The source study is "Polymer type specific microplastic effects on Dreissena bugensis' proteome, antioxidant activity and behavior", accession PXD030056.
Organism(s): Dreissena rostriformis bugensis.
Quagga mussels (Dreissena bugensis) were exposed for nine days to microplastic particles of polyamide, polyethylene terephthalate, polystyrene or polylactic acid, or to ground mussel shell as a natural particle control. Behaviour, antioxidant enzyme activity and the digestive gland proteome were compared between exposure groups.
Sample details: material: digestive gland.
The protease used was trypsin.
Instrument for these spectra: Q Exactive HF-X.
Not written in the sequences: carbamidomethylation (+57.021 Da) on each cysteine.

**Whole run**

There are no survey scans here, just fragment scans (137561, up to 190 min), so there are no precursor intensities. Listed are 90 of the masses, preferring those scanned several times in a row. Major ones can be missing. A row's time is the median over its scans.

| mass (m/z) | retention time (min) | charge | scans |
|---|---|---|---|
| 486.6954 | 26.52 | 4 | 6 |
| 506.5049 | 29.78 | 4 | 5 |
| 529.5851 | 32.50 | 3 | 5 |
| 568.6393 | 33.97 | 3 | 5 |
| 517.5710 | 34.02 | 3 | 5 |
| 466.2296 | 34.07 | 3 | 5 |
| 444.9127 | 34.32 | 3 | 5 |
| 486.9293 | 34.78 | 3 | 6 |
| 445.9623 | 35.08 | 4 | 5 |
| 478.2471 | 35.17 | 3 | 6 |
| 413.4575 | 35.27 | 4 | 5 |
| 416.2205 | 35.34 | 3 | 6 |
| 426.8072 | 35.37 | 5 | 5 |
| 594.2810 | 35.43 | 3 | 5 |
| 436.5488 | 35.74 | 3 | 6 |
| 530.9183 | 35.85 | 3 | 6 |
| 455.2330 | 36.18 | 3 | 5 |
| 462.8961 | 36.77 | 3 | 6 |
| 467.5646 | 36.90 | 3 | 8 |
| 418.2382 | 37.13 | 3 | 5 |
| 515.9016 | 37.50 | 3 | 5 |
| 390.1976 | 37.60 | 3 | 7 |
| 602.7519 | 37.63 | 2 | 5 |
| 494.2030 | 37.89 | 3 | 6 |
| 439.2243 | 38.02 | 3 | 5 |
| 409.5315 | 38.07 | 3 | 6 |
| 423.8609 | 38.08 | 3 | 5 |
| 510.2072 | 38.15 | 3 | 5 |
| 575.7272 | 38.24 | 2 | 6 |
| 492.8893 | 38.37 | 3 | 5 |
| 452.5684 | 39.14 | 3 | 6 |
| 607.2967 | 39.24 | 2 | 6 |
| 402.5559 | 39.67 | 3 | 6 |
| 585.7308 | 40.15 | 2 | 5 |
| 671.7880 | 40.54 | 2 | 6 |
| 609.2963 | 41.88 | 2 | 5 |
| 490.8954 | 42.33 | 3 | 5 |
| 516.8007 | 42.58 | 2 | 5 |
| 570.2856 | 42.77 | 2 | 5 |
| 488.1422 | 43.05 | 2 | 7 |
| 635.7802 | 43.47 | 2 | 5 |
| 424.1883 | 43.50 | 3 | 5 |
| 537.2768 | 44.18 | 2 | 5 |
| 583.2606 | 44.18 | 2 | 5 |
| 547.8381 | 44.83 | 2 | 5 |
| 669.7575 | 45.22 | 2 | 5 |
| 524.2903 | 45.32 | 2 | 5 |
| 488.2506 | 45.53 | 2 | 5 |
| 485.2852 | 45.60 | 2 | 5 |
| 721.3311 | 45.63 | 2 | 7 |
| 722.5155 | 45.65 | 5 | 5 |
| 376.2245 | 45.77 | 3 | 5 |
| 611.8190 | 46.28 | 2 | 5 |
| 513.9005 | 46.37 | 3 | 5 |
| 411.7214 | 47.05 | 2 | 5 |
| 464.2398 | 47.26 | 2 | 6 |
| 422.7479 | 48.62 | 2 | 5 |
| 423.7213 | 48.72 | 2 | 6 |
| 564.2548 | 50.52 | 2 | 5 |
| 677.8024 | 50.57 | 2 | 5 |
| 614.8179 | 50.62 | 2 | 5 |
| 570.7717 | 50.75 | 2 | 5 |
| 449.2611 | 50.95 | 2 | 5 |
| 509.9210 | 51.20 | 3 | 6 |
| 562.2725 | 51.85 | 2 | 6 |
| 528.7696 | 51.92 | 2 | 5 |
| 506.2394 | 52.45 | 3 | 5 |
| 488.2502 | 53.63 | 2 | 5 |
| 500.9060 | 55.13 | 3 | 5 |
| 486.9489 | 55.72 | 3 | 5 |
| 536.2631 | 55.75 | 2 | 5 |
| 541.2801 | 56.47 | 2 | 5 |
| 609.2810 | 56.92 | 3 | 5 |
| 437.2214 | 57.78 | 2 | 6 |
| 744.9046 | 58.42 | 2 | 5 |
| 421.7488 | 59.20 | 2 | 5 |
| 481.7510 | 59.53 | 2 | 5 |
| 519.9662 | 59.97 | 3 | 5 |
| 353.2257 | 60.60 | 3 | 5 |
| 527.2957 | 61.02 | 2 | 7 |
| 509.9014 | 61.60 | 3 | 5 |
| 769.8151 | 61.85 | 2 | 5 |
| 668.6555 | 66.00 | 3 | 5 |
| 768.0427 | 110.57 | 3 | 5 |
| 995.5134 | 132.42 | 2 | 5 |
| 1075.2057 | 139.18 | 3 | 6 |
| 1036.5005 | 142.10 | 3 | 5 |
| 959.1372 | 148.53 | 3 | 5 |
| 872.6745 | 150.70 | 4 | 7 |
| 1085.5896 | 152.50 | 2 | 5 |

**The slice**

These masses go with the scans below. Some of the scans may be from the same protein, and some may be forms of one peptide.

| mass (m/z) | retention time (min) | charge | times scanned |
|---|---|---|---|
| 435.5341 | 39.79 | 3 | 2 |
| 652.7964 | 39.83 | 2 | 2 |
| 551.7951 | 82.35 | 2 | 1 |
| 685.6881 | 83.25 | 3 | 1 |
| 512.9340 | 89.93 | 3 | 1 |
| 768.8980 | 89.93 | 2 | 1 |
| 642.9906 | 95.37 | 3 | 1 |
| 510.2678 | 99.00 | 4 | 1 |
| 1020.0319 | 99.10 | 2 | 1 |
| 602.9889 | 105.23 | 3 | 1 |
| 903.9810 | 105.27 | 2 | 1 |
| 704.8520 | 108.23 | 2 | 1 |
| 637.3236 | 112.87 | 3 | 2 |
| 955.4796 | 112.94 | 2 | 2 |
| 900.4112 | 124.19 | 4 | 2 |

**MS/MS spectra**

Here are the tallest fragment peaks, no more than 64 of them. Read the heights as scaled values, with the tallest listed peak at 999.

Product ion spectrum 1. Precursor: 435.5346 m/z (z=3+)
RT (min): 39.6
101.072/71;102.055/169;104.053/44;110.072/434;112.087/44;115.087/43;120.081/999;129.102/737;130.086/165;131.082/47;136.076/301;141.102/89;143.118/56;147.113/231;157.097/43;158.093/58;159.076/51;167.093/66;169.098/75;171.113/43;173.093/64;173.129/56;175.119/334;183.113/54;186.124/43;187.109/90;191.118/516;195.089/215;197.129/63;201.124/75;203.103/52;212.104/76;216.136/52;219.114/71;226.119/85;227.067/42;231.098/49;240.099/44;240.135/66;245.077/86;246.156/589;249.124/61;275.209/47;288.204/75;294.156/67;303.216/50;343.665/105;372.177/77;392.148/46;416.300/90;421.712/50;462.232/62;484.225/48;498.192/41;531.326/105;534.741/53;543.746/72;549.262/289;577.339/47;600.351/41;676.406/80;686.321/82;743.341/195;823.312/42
Marked peaks: 120.08 -> immonium F, 129.10 -> internal-VG-CO, 246.16 -> y(2), 191.12 -> a(2), 110.07 -> immonium H, 175.12 -> y(1), 549.26 -> y(5), 195.09 -> internal-GH, 743.34 -> y(7), 102.06 -> immonium E, 343.67 -> y(6)++, 245.08 -> internal-ED, 686.32 -> y(6), 372.18 -> y(7)++, 543.75 -> y(10)++, 219.11 -> b(2), 294.16 -> internal-VGH, 167.09 -> internal-GH-CO, 462.23 -> y(4), 158.09 -> y(1)-NH3, 534.74 -> y(10)-H2O++, 421.71 -> y(8)++, 392.15 -> internal-FED, 112.09 -> immonium R-NH3, 157.10 -> internal-VG, 227.07 -> internal-ED-H2O
Match: AFEDVGHSTDAR (99%)

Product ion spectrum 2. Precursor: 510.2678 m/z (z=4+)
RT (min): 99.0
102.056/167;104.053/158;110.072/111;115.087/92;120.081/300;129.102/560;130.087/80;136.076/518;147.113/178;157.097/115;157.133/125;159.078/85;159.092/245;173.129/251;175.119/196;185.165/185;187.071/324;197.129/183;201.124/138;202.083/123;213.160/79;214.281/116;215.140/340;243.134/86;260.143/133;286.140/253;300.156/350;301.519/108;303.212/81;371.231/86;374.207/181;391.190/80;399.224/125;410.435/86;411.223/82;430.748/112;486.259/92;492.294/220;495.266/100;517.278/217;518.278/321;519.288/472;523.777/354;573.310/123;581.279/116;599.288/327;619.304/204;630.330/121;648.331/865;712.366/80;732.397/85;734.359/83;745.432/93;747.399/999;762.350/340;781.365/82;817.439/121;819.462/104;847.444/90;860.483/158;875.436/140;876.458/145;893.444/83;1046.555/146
Marked peaks: 747.40 -> y(6), 648.33 -> y(5), 129.10 -> y(1)-H2O, 136.08 -> immonium Y, 519.29 -> y(4), 523.78 -> y(9)++, 300.16 -> internal-GEI, 215.14 -> a(2), 762.35 -> b(6)-H2O, 599.29 -> b(5)-H2O, 187.07 -> internal-GE, 286.14 -> internal-VGE, 185.17 -> internal-LV-CO, 374.21 -> y(6)++, 147.11 -> y(1), 102.06 -> a(1), 860.48 -> y(7), 104.05 -> immonium M, 1046.56 -> y(9), 875.44 -> b(7)-H2O, 260.14 -> internal-MK, 399.22 -> internal-LVGE, 573.31 -> y(10)++, 581.28 -> b(10)-NH3++, 157.10 -> internal-VG, 430.75 -> y(7)++, 495.27 -> y(8)++, 486.26 -> y(8)-H2O++, 243.13 -> b(2), 159.08 -> internal-GE-CO, 893.44 -> b(7), 303.21 -> y(2), 130.09 -> y(1)-NH3, 213.16 -> internal-LV
Match: ELMKDYLVGEIVESERK (99%)

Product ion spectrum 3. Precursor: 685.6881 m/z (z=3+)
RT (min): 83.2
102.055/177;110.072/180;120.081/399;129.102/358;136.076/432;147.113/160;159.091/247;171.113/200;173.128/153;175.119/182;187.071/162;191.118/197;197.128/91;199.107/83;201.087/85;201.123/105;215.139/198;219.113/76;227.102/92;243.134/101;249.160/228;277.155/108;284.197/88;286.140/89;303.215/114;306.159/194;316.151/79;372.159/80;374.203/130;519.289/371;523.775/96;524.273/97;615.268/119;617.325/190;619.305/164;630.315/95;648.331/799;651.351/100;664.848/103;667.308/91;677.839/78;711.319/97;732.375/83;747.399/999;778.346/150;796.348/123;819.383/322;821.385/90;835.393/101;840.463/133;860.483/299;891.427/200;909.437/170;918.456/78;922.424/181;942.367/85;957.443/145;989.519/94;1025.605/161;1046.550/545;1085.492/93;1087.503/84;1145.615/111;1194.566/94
Marked peaks: 747.40 -> y(6), 648.33 -> y(5), 1046.55 -> y(9), 136.08 -> immonium Y, 519.29 -> y(4), 129.10 -> y(1)-H2O, 860.48 -> y(7), 249.16 -> internal-YL-CO, 891.43 -> b(7)-H2O, 215.14 -> a(2), 102.06 -> a(1), 909.44 -> b(7), 187.07 -> internal-GE, 147.11 -> y(1), 778.35 -> b(6)-H2O, 374.20 -> y(6)++, 796.35 -> b(6), 303.22 -> y(2), 1145.62 -> y(10), 277.16 -> internal-YL, 243.13 -> b(2), 524.27 -> y(9)++ 13C, 523.78 -> y(9)++, 630.32 -> y(5)-H2O, 989.52 -> y(8), 1194.57 -> b(10), 286.14 -> internal-VGE, 372.16 -> b(3)-H2O, 316.15 -> internal-VES
Match: ELM[Oxidation]KDYLVGEIVESERK selected as M+1 (99%)

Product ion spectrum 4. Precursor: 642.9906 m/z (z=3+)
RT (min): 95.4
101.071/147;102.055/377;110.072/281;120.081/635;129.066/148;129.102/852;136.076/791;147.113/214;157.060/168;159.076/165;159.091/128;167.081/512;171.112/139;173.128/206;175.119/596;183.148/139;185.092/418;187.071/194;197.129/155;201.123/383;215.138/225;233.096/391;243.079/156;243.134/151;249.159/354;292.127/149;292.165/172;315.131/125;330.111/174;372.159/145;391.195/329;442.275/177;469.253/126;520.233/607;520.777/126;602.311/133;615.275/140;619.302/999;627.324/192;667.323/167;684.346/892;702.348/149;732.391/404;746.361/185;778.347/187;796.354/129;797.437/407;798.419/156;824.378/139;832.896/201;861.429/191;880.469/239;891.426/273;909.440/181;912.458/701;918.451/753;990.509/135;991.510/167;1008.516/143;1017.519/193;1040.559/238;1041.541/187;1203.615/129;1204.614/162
Marked peaks: 619.30 -> y(5), 136.08 -> immonium Y, 918.45 -> y(8), 520.23 -> y(4), 175.12 -> y(1), 732.39 -> y(6), 102.06 -> a(1), 391.20 -> y(3), 891.43 -> b(7)-H2O, 215.14 -> a(2), 1017.52 -> y(9), 861.43 -> y(7), 778.35 -> b(6)-H2O, 909.44 -> b(7), 243.13 -> b(2), 372.16 -> b(3)-H2O, 1008.52 -> b(8), 615.28 -> b(5)-H2O, 796.35 -> b(6)
Match: ELM[Oxidation]KDYLVGEIVESER selected as M+1 (99%)

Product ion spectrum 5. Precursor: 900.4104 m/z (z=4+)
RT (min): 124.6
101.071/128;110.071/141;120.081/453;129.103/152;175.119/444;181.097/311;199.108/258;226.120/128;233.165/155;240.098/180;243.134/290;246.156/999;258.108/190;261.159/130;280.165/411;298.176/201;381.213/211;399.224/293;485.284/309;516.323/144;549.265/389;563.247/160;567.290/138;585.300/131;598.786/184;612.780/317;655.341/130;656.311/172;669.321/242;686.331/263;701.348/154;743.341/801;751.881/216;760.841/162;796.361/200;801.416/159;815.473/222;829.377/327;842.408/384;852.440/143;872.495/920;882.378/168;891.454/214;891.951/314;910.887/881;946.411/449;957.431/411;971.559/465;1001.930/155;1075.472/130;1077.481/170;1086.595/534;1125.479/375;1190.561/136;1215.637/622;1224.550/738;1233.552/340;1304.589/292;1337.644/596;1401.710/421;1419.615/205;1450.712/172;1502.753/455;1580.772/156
Relative to scan 1, the neutral mass is about 2294.03 Da heavier. The peaks in common include scan 1's y(1), y(2), y(5), y(6) and y(7).
Marked peaks: 246.16 -> y(2), 910.89 -> y(18)++, 743.34 -> y(7), 1224.55 -> b(11), 1337.64 -> b(12), 120.08 -> immonium F, 946.41 -> y(19)++, 175.12 -> y(1), 957.43 -> y(9), 549.27 -> y(5), 842.41 -> y(8), 1125.48 -> b(10), 1233.55 -> y(11), 612.78 -> b(11)++, 181.10 -> y(3)++, 1304.59 -> y(12), 243.13 -> internal-LE, 686.33 -> y(6), 669.32 -> b(12)++, 1419.62 -> y(13), 796.36 -> y(15)++, 258.11 -> internal-EQ, 240.10 -> internal-EQ-H2O, 1450.71 -> b(13), 656.31 -> b(5), 882.38 -> y(17)++, 760.84 -> y(14)++, 563.25 -> b(10)++, 233.17 -> a(2), 1001.93 -> y(20)-NH3++, 110.07 -> immonium H, 261.16 -> b(2), 101.07 -> immonium Q
Match: FLEEHPGGEEVLLEQAGGDATDAFEDVGHSTDAR (99%)

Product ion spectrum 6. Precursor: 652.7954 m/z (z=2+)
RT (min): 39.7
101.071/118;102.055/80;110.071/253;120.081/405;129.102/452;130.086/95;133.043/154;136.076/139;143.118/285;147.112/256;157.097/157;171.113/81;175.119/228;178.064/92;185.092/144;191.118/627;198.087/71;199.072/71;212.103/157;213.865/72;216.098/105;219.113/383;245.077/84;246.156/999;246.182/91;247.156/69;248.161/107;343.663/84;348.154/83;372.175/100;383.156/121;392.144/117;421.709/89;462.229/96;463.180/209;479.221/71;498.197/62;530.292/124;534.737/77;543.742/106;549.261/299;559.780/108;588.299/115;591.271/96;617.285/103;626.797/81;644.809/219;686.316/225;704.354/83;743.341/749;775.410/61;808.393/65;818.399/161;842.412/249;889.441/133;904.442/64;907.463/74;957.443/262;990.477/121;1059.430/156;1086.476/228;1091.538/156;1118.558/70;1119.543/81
The same neutral mass as scan 1, in a different charge state and at about the same time. Recurring here: scan 1's y(4), y(5), y(6), y(6)++, y(7), y(7)++, y(8)++ and y(10)++.
Marked peaks: 246.16 -> y(2), 743.34 -> y(7), 191.12 -> a(2), 129.10 -> internal-VG-CO, 120.08 -> immonium F, 219.11 -> b(2), 549.26 -> y(5), 957.44 -> y(9), 110.07 -> immonium H, 842.41 -> y(8), 175.12 -> y(1), 1086.48 -> y(10), 686.32 -> y(6), 463.18 -> b(4), 157.10 -> internal-VG, 1059.43 -> b(10), 392.14 -> internal-FED, 543.74 -> y(10)++, 617.29 -> y(11)++, 372.18 -> y(7)++, 462.23 -> y(4), 421.71 -> y(8)++, 343.66 -> y(6)++, 245.08 -> internal-ED, 348.15 -> b(3), 102.06 -> immonium E, 534.74 -> y(10)-H2O++, 479.22 -> y(9)++
Match: AFEDVGHSTDAR (99%)

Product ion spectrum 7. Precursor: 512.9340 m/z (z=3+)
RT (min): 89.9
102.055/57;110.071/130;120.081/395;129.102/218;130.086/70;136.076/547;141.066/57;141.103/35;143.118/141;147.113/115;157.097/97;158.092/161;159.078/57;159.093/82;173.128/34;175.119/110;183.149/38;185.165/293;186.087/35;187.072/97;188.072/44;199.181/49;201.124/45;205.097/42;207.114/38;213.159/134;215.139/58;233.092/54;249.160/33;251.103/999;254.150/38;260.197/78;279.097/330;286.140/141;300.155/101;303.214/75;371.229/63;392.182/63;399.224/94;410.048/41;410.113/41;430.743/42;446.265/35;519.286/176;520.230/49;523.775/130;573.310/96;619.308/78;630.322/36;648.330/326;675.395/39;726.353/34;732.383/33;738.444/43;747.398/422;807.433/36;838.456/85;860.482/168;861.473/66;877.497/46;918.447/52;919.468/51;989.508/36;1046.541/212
Relative to scan 2, the neutral mass is about 501.26 Da lighter. The peaks in common include that scan's y(4), y(5), y(6), y(7), y(7)++, y(9), y(9)++ and y(10)++. Shifted by that mass: that scan's b(7) to 392.18 (b(3) here).
Marked peaks: 251.10 -> a(2), 136.08 -> immonium Y, 747.40 -> y(6), 279.10 -> b(2), 648.33 -> y(5), 185.17 -> internal-LV-CO, 129.10 -> y(1)-H2O, 1046.54 -> y(9), 519.29 -> y(4), 860.48 -> y(7), 286.14 -> internal-VGE, 213.16 -> internal-LV, 523.78 -> y(9)++, 147.11 -> y(1), 300.16 -> internal-GEI, 157.10 -> internal-VG, 187.07 -> internal-GE, 573.31 -> y(10)++, 399.22 -> internal-LVGE, 303.21 -> y(2), 130.09 -> y(1)-NH3, 392.18 -> b(3), 102.06 -> immonium E, 159.08 -> internal-GE-CO, 430.74 -> y(7)++, 630.32 -> y(5)-H2O
Match: DYLVGEIVESERK (99%)

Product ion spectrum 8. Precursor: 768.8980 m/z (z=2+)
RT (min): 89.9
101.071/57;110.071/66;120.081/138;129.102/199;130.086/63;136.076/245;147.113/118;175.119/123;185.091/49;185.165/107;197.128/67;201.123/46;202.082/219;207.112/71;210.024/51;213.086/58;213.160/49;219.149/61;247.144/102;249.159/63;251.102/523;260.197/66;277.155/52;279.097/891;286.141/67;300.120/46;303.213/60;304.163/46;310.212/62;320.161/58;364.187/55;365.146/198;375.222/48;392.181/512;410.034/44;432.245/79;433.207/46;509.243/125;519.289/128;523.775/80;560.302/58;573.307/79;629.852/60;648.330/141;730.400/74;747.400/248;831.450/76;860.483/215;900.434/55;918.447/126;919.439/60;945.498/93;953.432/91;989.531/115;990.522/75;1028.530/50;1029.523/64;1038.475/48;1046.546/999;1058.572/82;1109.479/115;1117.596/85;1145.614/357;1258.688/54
The same neutral mass as scan 7, at another charge and at about the same time. The peaks in common include scan 7's y(2), y(4), y(5), y(6), y(7), y(9), y(9)++ and y(10)++.
Marked peaks: 1046.55 -> y(9), 279.10 -> b(2), 251.10 -> a(2), 392.18 -> b(3), 1145.61 -> y(10), 747.40 -> y(6), 136.08 -> immonium Y, 860.48 -> y(7), 129.10 -> y(1)-H2O, 648.33 -> y(5), 519.29 -> y(4), 147.11 -> y(1), 989.53 -> y(8), 185.17 -> internal-LV-CO, 523.78 -> y(9)++, 573.31 -> y(10)++, 286.14 -> internal-VGE, 1029.52 -> y(9)-NH3, 249.16 -> internal-YL-CO, 130.09 -> y(1)-NH3, 629.85 -> y(11)++, 303.21 -> y(2), 364.19 -> a(3), 1258.69 -> y(11), 277.16 -> internal-YL, 1028.53 -> y(9)-H2O, 213.16 -> internal-LV
Match: DYLVGEIVESERK (99%)

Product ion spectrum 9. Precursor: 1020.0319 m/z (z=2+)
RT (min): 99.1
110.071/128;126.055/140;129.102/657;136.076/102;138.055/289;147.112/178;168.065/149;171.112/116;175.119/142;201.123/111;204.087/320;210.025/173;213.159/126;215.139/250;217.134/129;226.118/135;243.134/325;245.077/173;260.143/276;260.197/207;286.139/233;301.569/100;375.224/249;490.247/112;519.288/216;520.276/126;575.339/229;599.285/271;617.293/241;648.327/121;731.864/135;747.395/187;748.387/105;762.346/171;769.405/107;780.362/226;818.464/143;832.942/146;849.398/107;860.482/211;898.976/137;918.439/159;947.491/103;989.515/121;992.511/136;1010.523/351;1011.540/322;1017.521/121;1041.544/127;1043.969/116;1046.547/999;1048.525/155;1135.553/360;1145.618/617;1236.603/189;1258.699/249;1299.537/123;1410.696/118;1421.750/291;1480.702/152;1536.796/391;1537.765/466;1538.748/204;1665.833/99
Marked peaks: 1046.55 -> y(9), 129.10 -> y(1)-H2O, 1145.62 -> y(10), 1536.80 -> y(13), 1010.52 -> parent-H2O++, 243.13 -> b(2), 1421.75 -> y(12), 260.14 -> internal-MK, 599.29 -> b(5)-H2O, 215.14 -> a(2), 1258.70 -> y(11), 617.29 -> b(5), 286.14 -> internal-VGE, 780.36 -> b(6), 519.29 -> y(4), 860.48 -> y(7), 747.40 -> y(6), 147.11 -> y(1), 762.35 -> b(6)-H2O, 832.94 -> y(14)++, 992.51 -> b(8), 213.16 -> internal-LV, 520.28 -> internal-KDYL, 989.52 -> y(8), 648.33 -> y(5), 136.08 -> immonium Y
Match: ELMKDYLVGEIVESERK selected as M+1 (99%)

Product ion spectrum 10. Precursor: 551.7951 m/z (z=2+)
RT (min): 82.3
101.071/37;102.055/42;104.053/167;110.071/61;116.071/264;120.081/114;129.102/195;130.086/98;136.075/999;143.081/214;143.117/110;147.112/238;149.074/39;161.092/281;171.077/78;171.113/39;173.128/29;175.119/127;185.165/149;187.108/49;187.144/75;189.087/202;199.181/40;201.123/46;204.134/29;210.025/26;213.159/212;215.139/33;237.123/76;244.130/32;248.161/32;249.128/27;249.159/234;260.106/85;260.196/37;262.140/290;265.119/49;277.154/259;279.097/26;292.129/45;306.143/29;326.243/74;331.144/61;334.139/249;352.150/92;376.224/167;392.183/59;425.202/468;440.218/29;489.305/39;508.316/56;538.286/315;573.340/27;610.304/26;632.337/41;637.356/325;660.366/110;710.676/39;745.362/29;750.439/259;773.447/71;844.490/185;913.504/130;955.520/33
Marked peaks: 136.08 -> immonium Y, 425.20 -> y(3), 637.36 -> y(5), 538.29 -> y(4), 262.14 -> y(2), 161.09 -> a(2), 277.15 -> internal-YL, 750.44 -> y(6), 334.14 -> b(3)-H2O, 147.11 -> y(1), 249.16 -> internal-YL-CO, 213.16 -> internal-LV, 189.09 -> b(2), 129.10 -> y(1)-H2O, 376.22 -> internal-YLV, 185.17 -> internal-LV-CO, 913.50 -> y(7), 130.09 -> y(1)-NH3, 352.15 -> b(3), 171.08 -> b(2)-H2O, 237.12 -> internal-TY-CO, 326.24 -> internal-LVI, 392.18 -> internal-IYD, 265.12 -> internal-TY, 489.31 -> internal-YLVI, 244.13 -> y(2)-H2O, 279.10 -> internal-YD
Match: STYLVIYDK selected as M+1 (99%)

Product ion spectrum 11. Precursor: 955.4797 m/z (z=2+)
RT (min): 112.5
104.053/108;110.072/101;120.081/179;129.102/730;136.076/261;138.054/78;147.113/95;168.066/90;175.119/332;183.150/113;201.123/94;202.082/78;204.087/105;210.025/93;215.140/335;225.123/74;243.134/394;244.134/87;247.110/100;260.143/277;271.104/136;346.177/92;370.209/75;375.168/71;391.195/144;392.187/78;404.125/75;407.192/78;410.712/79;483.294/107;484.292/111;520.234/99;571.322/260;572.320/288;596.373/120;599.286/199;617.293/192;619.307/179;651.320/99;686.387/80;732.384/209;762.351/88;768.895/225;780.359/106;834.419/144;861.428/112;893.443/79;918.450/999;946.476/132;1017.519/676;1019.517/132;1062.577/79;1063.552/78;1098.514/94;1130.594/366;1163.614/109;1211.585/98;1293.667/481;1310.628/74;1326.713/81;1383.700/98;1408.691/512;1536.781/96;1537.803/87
Against scan 2, the neutral mass is about 128.10 Da lighter. The peaks in common include scan 2's b(2) and b(7). Shifted by that mass: scan 2's y(2) to 175.12 (y(1) here), y(4) to 391.20 (y(3) here), y(5) to 520.23 (y(4) here), y(6) to 619.31 (y(5) here), y(7) to 732.38 (y(6) here).
Marked peaks: 918.45 -> y(8), 1017.52 -> y(9), 1408.69 -> y(12), 1293.67 -> y(11), 243.13 -> b(2), 1130.59 -> y(10), 215.14 -> a(2), 175.12 -> y(1), 260.14 -> internal-MK, 136.08 -> immonium Y, 768.90 -> y(13)++, 732.38 -> y(6), 599.29 -> b(5)-H2O, 617.29 -> b(5), 619.31 -> y(5), 391.20 -> y(3), 834.42 -> y(14)++, 946.48 -> parent-H2O++, 861.43 -> y(7), 104.05 -> immonium M, 780.36 -> b(6), 520.23 -> y(4), 1536.78 -> y(13), 346.18 -> a(3), 762.35 -> b(6)-H2O, 893.44 -> b(7), 407.19 -> internal-KDY, 225.12 -> b(2)-H2O, 375.17 -> internal-MKD
Match: ELMKDYLVGEIVESER (99%)

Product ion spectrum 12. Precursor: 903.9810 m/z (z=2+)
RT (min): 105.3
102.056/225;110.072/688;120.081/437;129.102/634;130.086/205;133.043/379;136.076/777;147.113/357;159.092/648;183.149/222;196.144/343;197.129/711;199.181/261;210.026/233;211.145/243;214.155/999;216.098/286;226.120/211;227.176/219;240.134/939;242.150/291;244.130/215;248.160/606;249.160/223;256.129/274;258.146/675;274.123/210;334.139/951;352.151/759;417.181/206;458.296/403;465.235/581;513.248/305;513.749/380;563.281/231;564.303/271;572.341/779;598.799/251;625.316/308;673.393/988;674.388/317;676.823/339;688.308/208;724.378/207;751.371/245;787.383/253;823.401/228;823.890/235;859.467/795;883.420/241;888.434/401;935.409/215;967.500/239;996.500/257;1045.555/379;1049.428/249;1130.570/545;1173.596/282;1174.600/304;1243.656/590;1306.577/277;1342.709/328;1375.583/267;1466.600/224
Marked peaks: 334.14 -> b(3)-H2O, 136.08 -> immonium Y, 352.15 -> b(3), 129.10 -> y(1)-H2O, 248.16 -> y(2), 1243.66 -> y(10), 465.24 -> b(4), 1130.57 -> y(9), 147.11 -> y(1), 625.32 -> y(5), 564.30 -> b(5), 967.50 -> y(8), 724.38 -> y(6), 130.09 -> y(1)-NH3
Match: STYLVIYDKVYDVTK (99%)

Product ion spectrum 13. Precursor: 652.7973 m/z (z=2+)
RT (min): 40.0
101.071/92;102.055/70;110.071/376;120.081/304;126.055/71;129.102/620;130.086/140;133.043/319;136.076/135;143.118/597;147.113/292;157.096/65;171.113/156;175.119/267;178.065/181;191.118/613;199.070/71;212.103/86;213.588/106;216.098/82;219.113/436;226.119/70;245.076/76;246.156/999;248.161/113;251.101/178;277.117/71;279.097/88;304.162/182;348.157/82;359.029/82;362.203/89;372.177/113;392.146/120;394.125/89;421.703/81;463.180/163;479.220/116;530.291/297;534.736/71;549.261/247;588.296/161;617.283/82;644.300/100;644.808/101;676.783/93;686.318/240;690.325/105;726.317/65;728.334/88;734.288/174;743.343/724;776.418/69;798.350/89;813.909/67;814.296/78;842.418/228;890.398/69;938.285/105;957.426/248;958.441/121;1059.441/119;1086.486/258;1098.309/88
Same neutral mass as scan 1, in a different charge state and at about the same time. Recurring here: that scan's b(2), y(1), y(2), y(5), y(6), y(7), y(7)++ and y(8)++.
Marked peaks: 246.16 -> y(2), 743.34 -> y(7), 129.10 -> internal-VG-CO, 191.12 -> a(2), 219.11 -> b(2), 110.07 -> immonium H, 120.08 -> immonium F, 175.12 -> y(1), 1086.49 -> y(10), 957.43 -> y(9), 549.26 -> y(5), 686.32 -> y(6), 842.42 -> y(8), 463.18 -> b(4), 392.15 -> internal-FED, 1059.44 -> b(10), 479.22 -> y(9)++, 372.18 -> y(7)++, 348.16 -> b(3), 617.28 -> y(11)++, 421.70 -> y(8)++, 245.08 -> internal-ED, 534.74 -> y(10)-H2O++, 277.12 -> internal-FE, 102.06 -> immonium E, 157.10 -> internal-VG, 726.32 -> y(7)-NH3
Match: AFEDVGHSTDAR (99%)

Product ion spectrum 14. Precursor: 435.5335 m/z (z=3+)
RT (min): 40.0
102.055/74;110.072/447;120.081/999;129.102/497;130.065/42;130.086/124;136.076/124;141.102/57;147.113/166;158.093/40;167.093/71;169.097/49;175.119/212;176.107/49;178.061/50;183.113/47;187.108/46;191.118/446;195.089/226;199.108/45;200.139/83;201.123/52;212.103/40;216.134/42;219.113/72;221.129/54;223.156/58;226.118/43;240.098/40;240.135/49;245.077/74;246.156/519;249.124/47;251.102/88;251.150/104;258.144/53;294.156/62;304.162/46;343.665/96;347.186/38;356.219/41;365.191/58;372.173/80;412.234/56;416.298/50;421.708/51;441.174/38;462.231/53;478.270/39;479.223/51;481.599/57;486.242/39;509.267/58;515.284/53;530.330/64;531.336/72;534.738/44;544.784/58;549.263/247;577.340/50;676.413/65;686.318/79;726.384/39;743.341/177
The same neutral mass as scan 13, in a different charge state and at about the same time. Recurring here: scan 13's y(1), y(2), y(5), y(6), y(7), y(7)++, y(8)++ and y(9)++.
Marked peaks: 120.08 -> immonium F, 246.16 -> y(2), 110.07 -> immonium H, 191.12 -> a(2), 549.26 -> y(5), 195.09 -> internal-GH, 175.12 -> y(1), 743.34 -> y(7), 343.67 -> y(6)++, 372.17 -> y(7)++, 686.32 -> y(6), 102.06 -> immonium E, 245.08 -> internal-ED, 219.11 -> b(2), 167.09 -> internal-GH-CO, 294.16 -> internal-VGH, 462.23 -> y(4), 479.22 -> y(9)++, 421.71 -> y(8)++, 534.74 -> y(10)-H2O++, 158.09 -> y(1)-NH3, 441.17 -> internal-HSTD
Match: AFEDVGHSTDAR (99%)

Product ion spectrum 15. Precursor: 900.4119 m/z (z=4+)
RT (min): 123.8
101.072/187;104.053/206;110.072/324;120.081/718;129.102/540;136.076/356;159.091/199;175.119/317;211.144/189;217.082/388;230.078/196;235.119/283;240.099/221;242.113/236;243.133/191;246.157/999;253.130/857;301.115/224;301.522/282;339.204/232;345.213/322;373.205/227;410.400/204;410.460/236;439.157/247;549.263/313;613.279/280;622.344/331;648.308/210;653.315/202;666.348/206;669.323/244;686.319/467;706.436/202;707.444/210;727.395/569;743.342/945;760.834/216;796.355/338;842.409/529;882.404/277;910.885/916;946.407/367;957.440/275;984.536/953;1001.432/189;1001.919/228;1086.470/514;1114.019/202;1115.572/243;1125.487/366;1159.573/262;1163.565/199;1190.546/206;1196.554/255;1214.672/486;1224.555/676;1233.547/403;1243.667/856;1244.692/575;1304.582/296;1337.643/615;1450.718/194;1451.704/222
Same precursor as scan 5. Recurring here: that scan's y(8), y(9), y(11), y(12), y(14)++, y(15)++, y(18)++ and y(19)++.
Marked peaks: 246.16 -> y(2), 743.34 -> y(7), 910.89 -> y(18)++, 120.08 -> immonium F, 1224.56 -> b(11), 1337.64 -> b(12), 842.41 -> y(8), 1086.47 -> y(10), 686.32 -> y(6), 1233.55 -> y(11), 217.08 -> internal-TD, 946.41 -> y(19)++, 1125.49 -> b(10), 796.36 -> y(15)++, 110.07 -> immonium H, 175.12 -> y(1), 549.26 -> y(5), 1304.58 -> y(12), 235.12 -> internal-HP, 957.44 -> y(9), 1196.55 -> a(11), 669.32 -> b(12)++, 1001.92 -> y(20)-NH3++, 301.12 -> internal-AGGD, 760.83 -> y(14)++, 230.08 -> internal-GGD, 1450.72 -> b(13), 243.13 -> internal-LE, 1001.43 -> y(20)-H2O++, 101.07 -> immonium Q
Match: FLEEHPGGEEVLLEQAGGDATDAFEDVGHSTDAR (99%)

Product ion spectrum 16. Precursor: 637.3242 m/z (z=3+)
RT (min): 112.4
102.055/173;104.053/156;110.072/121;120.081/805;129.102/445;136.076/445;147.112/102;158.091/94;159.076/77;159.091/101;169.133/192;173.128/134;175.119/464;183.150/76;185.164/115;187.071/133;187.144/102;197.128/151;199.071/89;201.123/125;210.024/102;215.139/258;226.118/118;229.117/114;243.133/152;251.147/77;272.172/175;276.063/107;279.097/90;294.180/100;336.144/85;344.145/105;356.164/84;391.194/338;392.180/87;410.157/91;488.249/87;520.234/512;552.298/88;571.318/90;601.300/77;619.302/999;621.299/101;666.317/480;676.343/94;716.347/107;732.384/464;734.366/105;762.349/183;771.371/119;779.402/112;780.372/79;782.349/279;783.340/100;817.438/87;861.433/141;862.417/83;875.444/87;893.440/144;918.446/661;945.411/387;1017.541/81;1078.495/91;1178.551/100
The same neutral mass as scan 11, in a different charge state and at about the same time. Shared peaks include that scan's b(7), y(1), y(3), y(4), y(5), y(6), y(7) and y(8).
Marked peaks: 619.30 -> y(5), 918.45 -> y(8), 520.23 -> y(4), 175.12 -> y(1), 732.38 -> y(6), 136.08 -> immonium Y, 391.19 -> y(3), 215.14 -> a(2), 762.35 -> b(6)-H2O, 102.06 -> a(1), 104.05 -> immonium M, 243.13 -> b(2), 893.44 -> b(7), 861.43 -> y(7), 187.07 -> internal-GE, 201.12 -> internal-VE-CO, 229.12 -> internal-VE, 158.09 -> y(1)-NH3, 279.10 -> internal-DY, 875.44 -> b(7)-H2O, 392.18 -> internal-DYL, 488.25 -> b(8)-NH3++, 356.16 -> b(3)-H2O, 780.37 -> b(6), 601.30 -> y(5)-H2O, 159.08 -> internal-GE-CO
Match: ELMKDYLVGEIVESER (99%)

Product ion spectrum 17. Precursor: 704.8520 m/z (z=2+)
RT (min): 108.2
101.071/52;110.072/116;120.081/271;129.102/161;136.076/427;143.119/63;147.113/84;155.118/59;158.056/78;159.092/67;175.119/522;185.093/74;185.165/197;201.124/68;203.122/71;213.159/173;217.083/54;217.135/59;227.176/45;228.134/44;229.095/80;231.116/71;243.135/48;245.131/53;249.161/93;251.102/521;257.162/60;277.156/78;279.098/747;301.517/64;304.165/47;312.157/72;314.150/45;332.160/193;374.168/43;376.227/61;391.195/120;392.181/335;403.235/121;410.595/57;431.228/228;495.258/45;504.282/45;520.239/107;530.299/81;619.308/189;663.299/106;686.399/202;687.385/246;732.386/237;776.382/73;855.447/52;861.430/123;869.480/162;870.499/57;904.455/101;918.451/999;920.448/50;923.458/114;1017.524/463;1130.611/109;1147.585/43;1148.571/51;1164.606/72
Relative to scan 7, this peptide measures about 128.09 Da lighter. The peaks in common include scan 7's b(2) and b(3). Shifted by that mass: scan 7's y(2) to 175.12 (y(1) here), y(4) to 391.20 (y(3) here), y(5) to 520.24 (y(4) here), y(6) to 619.31 (y(5) here), y(7) to 732.39 (y(6) here).
Marked peaks: 918.45 -> y(8), 279.10 -> b(2), 175.12 -> y(1), 251.10 -> a(2), 1017.52 -> y(9), 136.08 -> immonium Y, 392.18 -> b(3), 732.39 -> y(6), 431.23 -> y(7)++, 185.17 -> internal-LV-CO, 619.31 -> y(5), 213.16 -> internal-LV, 861.43 -> y(7), 391.20 -> y(3), 1130.61 -> y(10), 520.24 -> y(4), 249.16 -> internal-YL-CO, 277.16 -> internal-YL, 376.23 -> internal-YLV, 217.08 -> internal-ES, 243.14 -> internal-EI, 304.17 -> y(2), 374.17 -> b(3)-H2O
Match: DYLVGEIVESER (99%)

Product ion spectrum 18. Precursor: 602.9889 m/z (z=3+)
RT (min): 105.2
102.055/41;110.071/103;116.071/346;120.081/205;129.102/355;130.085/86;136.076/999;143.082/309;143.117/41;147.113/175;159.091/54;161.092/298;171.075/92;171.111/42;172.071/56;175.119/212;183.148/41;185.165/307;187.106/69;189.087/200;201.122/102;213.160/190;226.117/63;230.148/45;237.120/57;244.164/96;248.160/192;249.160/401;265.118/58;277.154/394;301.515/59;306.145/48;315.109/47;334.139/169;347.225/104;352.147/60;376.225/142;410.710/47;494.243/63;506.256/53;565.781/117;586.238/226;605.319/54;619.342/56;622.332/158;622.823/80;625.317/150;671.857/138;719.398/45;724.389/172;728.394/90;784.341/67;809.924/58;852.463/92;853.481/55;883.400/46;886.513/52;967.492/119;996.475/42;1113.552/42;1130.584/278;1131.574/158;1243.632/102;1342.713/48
The same neutral mass as scan 12, at another charge and at about the same time. Recurring here: scan 12's b(3), y(1), y(2), y(5), y(6), y(8), y(9) and y(10).
Marked peaks: 136.08 -> immonium Y, 277.15 -> internal-YL, 129.10 -> y(1)-H2O, 116.07 -> y(2)-NH3++, 185.17 -> internal-LV-CO, 161.09 -> a(2), 1130.58 -> y(9), 189.09 -> b(2), 248.16 -> y(2), 213.16 -> internal-LV, 147.11 -> y(1), 724.39 -> y(6), 334.14 -> b(3)-H2O, 622.33 -> y(10)++, 625.32 -> y(5), 671.86 -> y(11)++, 967.49 -> y(8), 565.78 -> y(9)++, 347.23 -> y(3), 1243.63 -> y(10), 201.12 -> internal-VT, 171.08 -> b(2)-H2O, 852.46 -> y(7), 728.39 -> y(12)++, 130.09 -> y(1)-NH3, 352.15 -> b(3), 265.12 -> internal-TY, 809.92 -> y(13)++, 237.12 -> internal-TY-CO, 506.26 -> internal-YDKV, 1342.71 -> y(11), 230.15 -> y(2)-H2O, 719.40 -> y(12)-H2O++, 1113.55 -> y(9)-NH3
Match: STYLVIYDKVYDVTK (99%)

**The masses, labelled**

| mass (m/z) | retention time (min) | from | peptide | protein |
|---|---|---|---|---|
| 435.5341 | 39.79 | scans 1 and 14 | AFEDVGHSTDAR | Cytochrome b5 (A0A9D4IHK1) |
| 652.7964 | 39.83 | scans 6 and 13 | AFEDVGHSTDAR | Cytochrome b5 (A0A9D4IHK1) |
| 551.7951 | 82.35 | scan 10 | STYLVIYDK selected as M+1 | Cytochrome b5 (A0A9D4IHK1) |
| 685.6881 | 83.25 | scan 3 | ELM[Oxidation]KDYLVGEIVESERK selected as M+1 | Cytochrome b5 (A0A9D4IHK1) |
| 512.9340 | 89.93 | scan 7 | DYLVGEIVESERK | Cytochrome b5 (A0A9D4IHK1) |
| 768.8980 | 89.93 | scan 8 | DYLVGEIVESERK | Cytochrome b5 (A0A9D4IHK1) |
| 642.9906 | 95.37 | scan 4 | ELM[Oxidation]KDYLVGEIVESER selected as M+1 | Cytochrome b5 (A0A9D4IHK1) |
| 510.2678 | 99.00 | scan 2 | ELMKDYLVGEIVESERK | Cytochrome b5 (A0A9D4IHK1) |
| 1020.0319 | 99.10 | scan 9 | ELMKDYLVGEIVESERK selected as M+1 | Cytochrome b5 (A0A9D4IHK1) |
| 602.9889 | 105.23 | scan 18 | STYLVIYDKVYDVTK | Cytochrome b5 (A0A9D4IHK1) |
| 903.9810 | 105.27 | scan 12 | STYLVIYDKVYDVTK | Cytochrome b5 (A0A9D4IHK1) |
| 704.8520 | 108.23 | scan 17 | DYLVGEIVESER | Cytochrome b5 (A0A9D4IHK1) |
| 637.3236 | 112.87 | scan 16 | ELMKDYLVGEIVESER | Cytochrome b5 (A0A9D4IHK1) |
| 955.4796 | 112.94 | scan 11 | ELMKDYLVGEIVESER | Cytochrome b5 (A0A9D4IHK1) |
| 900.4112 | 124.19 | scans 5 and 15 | FLEEHPGGEEVLLEQAGGDATDAFEDVGHSTDAR | Cytochrome b5 (A0A9D4IHK1) |

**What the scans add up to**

- Scans 1, 2, 3, 4, 5, 6, 7, 8, 9, 10, 11, 12, 13, 14, 15, 16, 17 and 18: 8 peptides of Cytochrome b5 (DPMN_174108, A0A9D4IHK1, Dreissena polymorpha). These scans cover residues 20-85 of its 134 residues.